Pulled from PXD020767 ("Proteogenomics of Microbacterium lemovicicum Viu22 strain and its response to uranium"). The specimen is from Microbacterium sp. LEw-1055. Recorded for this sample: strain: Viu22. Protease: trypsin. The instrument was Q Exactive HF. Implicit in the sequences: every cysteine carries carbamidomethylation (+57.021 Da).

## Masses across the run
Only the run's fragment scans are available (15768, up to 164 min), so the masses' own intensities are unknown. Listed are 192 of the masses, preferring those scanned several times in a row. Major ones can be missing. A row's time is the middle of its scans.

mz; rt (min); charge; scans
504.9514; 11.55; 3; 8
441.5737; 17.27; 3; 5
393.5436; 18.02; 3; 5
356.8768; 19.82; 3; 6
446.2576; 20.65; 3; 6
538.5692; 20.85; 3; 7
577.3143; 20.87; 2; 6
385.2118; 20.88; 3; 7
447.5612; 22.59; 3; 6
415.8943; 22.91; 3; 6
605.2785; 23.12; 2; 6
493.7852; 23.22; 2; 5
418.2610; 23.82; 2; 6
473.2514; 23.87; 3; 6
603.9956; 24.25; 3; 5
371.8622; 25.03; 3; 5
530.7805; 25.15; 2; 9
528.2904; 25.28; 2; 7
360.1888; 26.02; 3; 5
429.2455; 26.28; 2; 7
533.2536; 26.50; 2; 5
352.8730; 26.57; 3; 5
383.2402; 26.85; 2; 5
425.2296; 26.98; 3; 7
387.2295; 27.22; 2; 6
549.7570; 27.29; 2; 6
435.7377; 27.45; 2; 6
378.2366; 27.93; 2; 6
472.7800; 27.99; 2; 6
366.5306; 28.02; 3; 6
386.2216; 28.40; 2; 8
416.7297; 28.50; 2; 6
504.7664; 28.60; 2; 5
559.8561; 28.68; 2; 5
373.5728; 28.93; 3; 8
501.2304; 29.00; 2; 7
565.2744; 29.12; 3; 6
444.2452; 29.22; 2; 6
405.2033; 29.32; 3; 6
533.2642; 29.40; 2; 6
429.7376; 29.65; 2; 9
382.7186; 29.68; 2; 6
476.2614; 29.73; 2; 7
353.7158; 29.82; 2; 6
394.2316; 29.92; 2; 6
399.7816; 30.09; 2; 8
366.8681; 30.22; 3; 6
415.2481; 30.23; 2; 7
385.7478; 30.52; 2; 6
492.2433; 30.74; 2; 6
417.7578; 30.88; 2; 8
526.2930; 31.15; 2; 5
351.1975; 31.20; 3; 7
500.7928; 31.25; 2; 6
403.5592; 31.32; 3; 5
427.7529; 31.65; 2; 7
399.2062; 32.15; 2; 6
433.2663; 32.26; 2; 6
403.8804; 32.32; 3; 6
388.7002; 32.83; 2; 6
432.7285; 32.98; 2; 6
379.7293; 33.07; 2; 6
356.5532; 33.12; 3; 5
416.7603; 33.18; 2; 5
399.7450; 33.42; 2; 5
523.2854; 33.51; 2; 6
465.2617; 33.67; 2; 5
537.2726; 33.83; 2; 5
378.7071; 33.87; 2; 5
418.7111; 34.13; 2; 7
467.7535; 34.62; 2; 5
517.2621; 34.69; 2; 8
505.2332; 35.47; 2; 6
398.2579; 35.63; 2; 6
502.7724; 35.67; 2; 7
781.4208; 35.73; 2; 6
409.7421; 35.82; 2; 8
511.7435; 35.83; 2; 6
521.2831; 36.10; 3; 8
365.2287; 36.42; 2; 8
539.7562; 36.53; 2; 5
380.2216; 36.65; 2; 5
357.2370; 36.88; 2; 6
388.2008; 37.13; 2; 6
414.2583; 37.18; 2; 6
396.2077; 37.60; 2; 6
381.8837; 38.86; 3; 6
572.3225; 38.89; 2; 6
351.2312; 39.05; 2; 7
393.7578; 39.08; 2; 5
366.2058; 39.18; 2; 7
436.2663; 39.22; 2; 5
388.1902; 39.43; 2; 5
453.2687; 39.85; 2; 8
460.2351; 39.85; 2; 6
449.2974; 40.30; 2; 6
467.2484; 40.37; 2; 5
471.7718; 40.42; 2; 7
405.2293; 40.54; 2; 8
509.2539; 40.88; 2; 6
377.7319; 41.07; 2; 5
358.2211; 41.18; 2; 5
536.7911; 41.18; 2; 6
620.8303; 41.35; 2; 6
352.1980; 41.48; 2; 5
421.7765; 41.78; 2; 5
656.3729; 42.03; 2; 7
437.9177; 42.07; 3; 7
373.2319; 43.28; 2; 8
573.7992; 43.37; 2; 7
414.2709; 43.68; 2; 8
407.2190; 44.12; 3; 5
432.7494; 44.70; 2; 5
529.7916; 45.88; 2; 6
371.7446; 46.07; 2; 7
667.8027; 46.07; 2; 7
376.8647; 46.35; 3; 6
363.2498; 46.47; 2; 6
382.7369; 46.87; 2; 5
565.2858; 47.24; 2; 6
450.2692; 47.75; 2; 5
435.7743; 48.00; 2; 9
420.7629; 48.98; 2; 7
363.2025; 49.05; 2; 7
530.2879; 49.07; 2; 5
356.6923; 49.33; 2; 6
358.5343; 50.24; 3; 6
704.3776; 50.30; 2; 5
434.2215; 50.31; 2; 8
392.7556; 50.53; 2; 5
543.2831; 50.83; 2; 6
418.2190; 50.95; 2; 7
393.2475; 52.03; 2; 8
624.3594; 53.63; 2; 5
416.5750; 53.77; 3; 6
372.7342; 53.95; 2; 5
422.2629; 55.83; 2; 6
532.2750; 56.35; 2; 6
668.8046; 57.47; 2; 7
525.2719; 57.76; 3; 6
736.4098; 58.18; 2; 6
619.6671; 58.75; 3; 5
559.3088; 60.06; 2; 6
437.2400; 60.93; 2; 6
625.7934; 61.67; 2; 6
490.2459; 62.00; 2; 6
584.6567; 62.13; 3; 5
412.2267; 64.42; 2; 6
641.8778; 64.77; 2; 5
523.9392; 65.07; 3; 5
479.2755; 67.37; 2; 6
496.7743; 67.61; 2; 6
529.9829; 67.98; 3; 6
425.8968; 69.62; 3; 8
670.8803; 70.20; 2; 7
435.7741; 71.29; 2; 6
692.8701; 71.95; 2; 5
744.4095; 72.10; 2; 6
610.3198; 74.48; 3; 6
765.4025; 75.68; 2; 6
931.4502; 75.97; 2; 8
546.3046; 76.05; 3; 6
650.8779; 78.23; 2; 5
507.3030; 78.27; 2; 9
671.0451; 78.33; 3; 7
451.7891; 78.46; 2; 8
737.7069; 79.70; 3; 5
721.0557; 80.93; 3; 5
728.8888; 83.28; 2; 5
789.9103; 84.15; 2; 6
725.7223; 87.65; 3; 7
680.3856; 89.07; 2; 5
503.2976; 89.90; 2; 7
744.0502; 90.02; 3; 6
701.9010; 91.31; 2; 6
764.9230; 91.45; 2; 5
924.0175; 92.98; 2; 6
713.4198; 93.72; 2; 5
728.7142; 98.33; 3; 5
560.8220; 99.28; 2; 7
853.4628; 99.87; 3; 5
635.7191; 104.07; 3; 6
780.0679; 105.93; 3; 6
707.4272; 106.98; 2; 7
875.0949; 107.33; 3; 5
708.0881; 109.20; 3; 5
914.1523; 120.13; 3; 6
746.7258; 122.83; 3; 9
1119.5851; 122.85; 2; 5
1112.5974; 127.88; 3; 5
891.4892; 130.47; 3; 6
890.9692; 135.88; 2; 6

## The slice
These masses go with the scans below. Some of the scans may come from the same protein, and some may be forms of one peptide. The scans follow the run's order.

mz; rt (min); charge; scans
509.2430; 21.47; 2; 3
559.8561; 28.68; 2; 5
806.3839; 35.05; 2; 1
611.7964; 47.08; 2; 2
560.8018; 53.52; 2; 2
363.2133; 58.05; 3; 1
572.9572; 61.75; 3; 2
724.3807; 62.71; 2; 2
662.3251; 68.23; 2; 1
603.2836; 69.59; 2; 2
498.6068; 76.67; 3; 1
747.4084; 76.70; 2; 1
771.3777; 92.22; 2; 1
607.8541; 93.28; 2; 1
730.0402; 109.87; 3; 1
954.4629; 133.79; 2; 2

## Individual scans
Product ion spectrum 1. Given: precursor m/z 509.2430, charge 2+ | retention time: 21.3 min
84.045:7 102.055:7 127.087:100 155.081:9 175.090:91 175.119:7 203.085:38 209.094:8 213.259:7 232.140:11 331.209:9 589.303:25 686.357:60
Explained peaks:
y1	175.12
y2	232.14
y3	331.21
y6	589.30
y7	686.36
b2	203.09
a2	175.09
PG-CO internal	127.09
PG internal	155.08
E-H2O immonium	84.05
E immonium	102.06
Top hit: AMEPGSNVGR
Estimated confidence: 0.99

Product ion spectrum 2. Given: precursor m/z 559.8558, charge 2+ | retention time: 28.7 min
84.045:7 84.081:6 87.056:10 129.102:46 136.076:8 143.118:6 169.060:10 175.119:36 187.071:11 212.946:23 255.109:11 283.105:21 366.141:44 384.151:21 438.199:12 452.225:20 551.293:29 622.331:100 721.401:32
Explained peaks: -
Top hit: unassigned

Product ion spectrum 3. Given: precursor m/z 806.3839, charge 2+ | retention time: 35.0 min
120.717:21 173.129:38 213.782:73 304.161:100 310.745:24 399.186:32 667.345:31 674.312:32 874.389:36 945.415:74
Explained peaks:
y2	304.16
y6	674.31
y8	874.39
y9	945.42
b6	667.35
b4-H2O	399.19
a2	173.13
Top hit: SISEIHAAEPSADER
Estimated confidence: 0.90

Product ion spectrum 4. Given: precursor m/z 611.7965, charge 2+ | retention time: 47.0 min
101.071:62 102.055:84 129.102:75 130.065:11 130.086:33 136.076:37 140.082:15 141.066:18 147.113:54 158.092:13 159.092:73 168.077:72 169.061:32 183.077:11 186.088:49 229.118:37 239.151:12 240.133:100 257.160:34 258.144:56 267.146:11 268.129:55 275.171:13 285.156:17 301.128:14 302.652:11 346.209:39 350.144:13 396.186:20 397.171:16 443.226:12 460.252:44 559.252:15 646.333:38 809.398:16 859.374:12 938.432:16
Explained peaks:
y1	147.11
y2	275.17
y3	346.21
y4	460.25
y5	646.33
y6	809.40
y7	938.43
b2	186.09
b3	285.16
y1-H2O	129.10
y1-NH3	130.09
y2-NH3	258.14
y4-NH3	443.23
b2-H2O	168.08
b2-NH3	169.06
b3-H2O	267.15
b3-NH3	268.13
b4-H2O	396.19
b4-NH3	397.17
b5-H2O	559.25
b7-H2O	859.37
a1	101.07
a2	158.09
a3	257.16
VE internal	229.12
WN internal	301.13
E immonium	102.06
Y immonium	136.08
W immonium	159.09
Top hit: QGVEYWNAQK
Estimated confidence: 0.99

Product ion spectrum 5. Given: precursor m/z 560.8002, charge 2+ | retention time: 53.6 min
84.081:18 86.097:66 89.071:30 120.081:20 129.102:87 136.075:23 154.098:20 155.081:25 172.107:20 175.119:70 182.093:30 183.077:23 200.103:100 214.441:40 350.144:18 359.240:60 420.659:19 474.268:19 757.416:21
Explained peaks: -
Top hit: no confident match

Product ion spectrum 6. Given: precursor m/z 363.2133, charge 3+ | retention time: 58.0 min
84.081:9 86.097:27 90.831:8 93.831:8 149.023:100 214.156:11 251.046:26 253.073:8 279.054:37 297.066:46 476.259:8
Explained peaks:
y4	476.26
K-NH3 immonium	84.08
L/I immonium	86.10
Top hit: AKELGLPGFR
Estimated confidence: 0.60

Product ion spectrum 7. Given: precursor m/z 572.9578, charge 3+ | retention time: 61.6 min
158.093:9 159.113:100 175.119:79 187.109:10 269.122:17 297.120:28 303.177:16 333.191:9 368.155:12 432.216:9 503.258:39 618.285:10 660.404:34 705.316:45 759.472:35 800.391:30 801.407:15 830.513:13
Explained peaks:
y1	175.12
y2	303.18
y3	432.22
y4	503.26
y5	618.29
y6	705.32
b7	800.39
y1-NH3	158.09
Top hit: LVTHAYDVLSDAEQR
Estimated confidence: 0.95

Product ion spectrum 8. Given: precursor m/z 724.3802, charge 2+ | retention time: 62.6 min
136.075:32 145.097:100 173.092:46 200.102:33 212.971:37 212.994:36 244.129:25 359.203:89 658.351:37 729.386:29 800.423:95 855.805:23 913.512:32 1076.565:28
Explained peaks:
y3	359.20
y6	658.35
y7	729.39
y8	800.42
y9	913.51
y10	1076.57
b2	173.09
b3	244.13
a2	145.10
AQ internal	200.10
Y immonium	136.08
Top hit: TAAQYIAAGIEPSR
Estimated confidence: 0.99

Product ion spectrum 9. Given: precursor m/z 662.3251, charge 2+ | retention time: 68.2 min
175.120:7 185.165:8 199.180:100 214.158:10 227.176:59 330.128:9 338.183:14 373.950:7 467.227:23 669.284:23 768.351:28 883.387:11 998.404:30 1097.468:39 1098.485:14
Explained peaks:
y1	175.12
y2	338.18
y3	467.23
y5	669.28
y6	768.35
y7	883.39
y8	998.40
y9	1097.47
b2	227.18
a2	199.18
VDD internal	330.13
Top hit: LLVDDVSDEYR
Estimated confidence: 0.99

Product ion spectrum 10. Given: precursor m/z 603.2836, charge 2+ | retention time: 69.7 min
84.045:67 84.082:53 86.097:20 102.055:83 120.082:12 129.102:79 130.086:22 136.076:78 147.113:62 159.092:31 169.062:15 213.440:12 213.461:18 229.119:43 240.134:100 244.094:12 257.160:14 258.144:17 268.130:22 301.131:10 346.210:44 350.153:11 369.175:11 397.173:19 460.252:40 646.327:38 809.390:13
Against scan 4, the neutral mass is about 17.03 Da lighter. The peaks in common include that scan's y1, y3, y4, y5 and y6. Shifted by that mass: that scan's b2 to 169.06, b3 to 268.13.
Explained peaks:
y1	147.11
y3	346.21
y4	460.25
y5	646.33
y6	809.39
b2	169.06
b3	268.13
b4	397.17
y1-H2O	129.10
y1-NH3	130.09
y2-H2O	257.16
y2-NH3	258.14
a1	84.05
a3	240.13
a4	369.18
VE internal	229.12
WN internal	301.13
YW internal	350.15
K-NH3 immonium	84.08
E immonium	102.06
Y immonium	136.08
W immonium	159.09
Top hit: [-17.0265]-QGVEYWNAQK
Estimated confidence: 0.99

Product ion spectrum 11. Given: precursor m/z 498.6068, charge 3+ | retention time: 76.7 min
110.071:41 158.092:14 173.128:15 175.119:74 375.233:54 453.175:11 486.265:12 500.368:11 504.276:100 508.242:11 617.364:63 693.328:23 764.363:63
Explained peaks:
y1	175.12
y3	375.23
y4	504.28
y5	617.36
b5	508.24
b8	693.33
b9	764.36
y1-NH3	158.09
y4-H2O	486.27
H immonium	110.07
Top hit: AALHDGAGALLESLR
Estimated confidence: 0.99

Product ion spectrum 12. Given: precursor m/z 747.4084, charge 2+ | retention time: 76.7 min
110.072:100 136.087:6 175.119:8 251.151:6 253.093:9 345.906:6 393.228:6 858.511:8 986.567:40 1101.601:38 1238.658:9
Explained peaks:
y1	175.12
y8	858.51
y10	986.57
y11	1101.60
y12	1238.66
b4	393.23
LH internal	251.15
HD internal	253.09
H immonium	110.07
Top hit: AALHDGAGALLESLR
Estimated confidence: 0.90

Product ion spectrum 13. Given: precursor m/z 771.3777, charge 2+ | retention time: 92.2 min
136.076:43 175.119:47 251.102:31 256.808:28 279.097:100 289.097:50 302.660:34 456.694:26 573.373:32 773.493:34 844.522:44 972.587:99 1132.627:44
Explained peaks:
y1	175.12
y5	573.37
y7	773.49
y8	844.52
y10	972.59
y11	1132.63
b2	279.10
a2	251.10
CGA internal	289.10
Y immonium	136.08
Top hit: YDMCGAATVLSVVR
Estimated confidence: 0.99

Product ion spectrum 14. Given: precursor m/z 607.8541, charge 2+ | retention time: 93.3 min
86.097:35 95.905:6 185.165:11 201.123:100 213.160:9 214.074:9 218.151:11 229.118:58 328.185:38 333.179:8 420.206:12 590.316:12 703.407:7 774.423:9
Explained peaks:
y2	218.15
y3	333.18
y4	420.21
y6	590.32
y7	703.41
y8	774.42
b2	229.12
b3	328.19
a2	201.12
IV-CO internal	185.17
IV internal	213.16
L/I immonium	86.10
Top hit: DIVLALGISDAK
Estimated confidence: 0.99

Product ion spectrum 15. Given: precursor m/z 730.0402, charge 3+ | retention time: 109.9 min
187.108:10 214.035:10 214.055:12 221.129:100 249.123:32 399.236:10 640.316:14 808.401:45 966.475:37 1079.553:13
Explained peaks:
y6	640.32
y8	808.40
y10	966.48
y11	1079.55
b2	249.12
a2	221.13
Top hit: TFLSDFGVELLGTPAPHGSSR
Estimated confidence: 0.90

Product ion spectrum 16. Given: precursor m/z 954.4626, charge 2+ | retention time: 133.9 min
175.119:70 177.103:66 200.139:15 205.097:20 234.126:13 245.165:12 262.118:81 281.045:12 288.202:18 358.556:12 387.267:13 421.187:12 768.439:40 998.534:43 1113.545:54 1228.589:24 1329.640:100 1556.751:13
Explained peaks:
y1	175.12
y2	288.20
y3	387.27
y6	768.44
y8	998.53
y9	1113.55
y10	1228.59
y11	1329.64
y13	1556.75
b2	205.10
a2	177.10
FN-CO internal	234.13
FN internal	262.12
Top hit: GFFNLTDDTESFFVLR
Estimated confidence: 0.99

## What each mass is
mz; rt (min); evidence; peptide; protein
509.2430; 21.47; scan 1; AMEPGSNVGR; -
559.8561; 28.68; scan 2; not assigned; -
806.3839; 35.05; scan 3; SISEIHAAEPSADER; -
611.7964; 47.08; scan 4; QGVEYWNAQK; -
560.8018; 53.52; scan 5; not assigned; -
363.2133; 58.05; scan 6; AKELGLPGFR (uncertain); -
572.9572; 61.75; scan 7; LVTHAYDVLSDAEQR; -
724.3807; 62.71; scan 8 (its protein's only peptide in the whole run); TAAQYIAAGIEPSR; trpS (rests on one peptide)
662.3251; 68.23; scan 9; LLVDDVSDEYR; -
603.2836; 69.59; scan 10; [-17.0265]-QGVEYWNAQK; -
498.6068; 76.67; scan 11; AALHDGAGALLESLR; -
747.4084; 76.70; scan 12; AALHDGAGALLESLR; -
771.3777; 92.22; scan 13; YDMCGAATVLSVVR; -
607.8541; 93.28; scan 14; DIVLALGISDAK; -
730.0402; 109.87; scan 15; TFLSDFGVELLGTPAPHGSSR; -
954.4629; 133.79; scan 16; GFFNLTDDTESFFVLR; -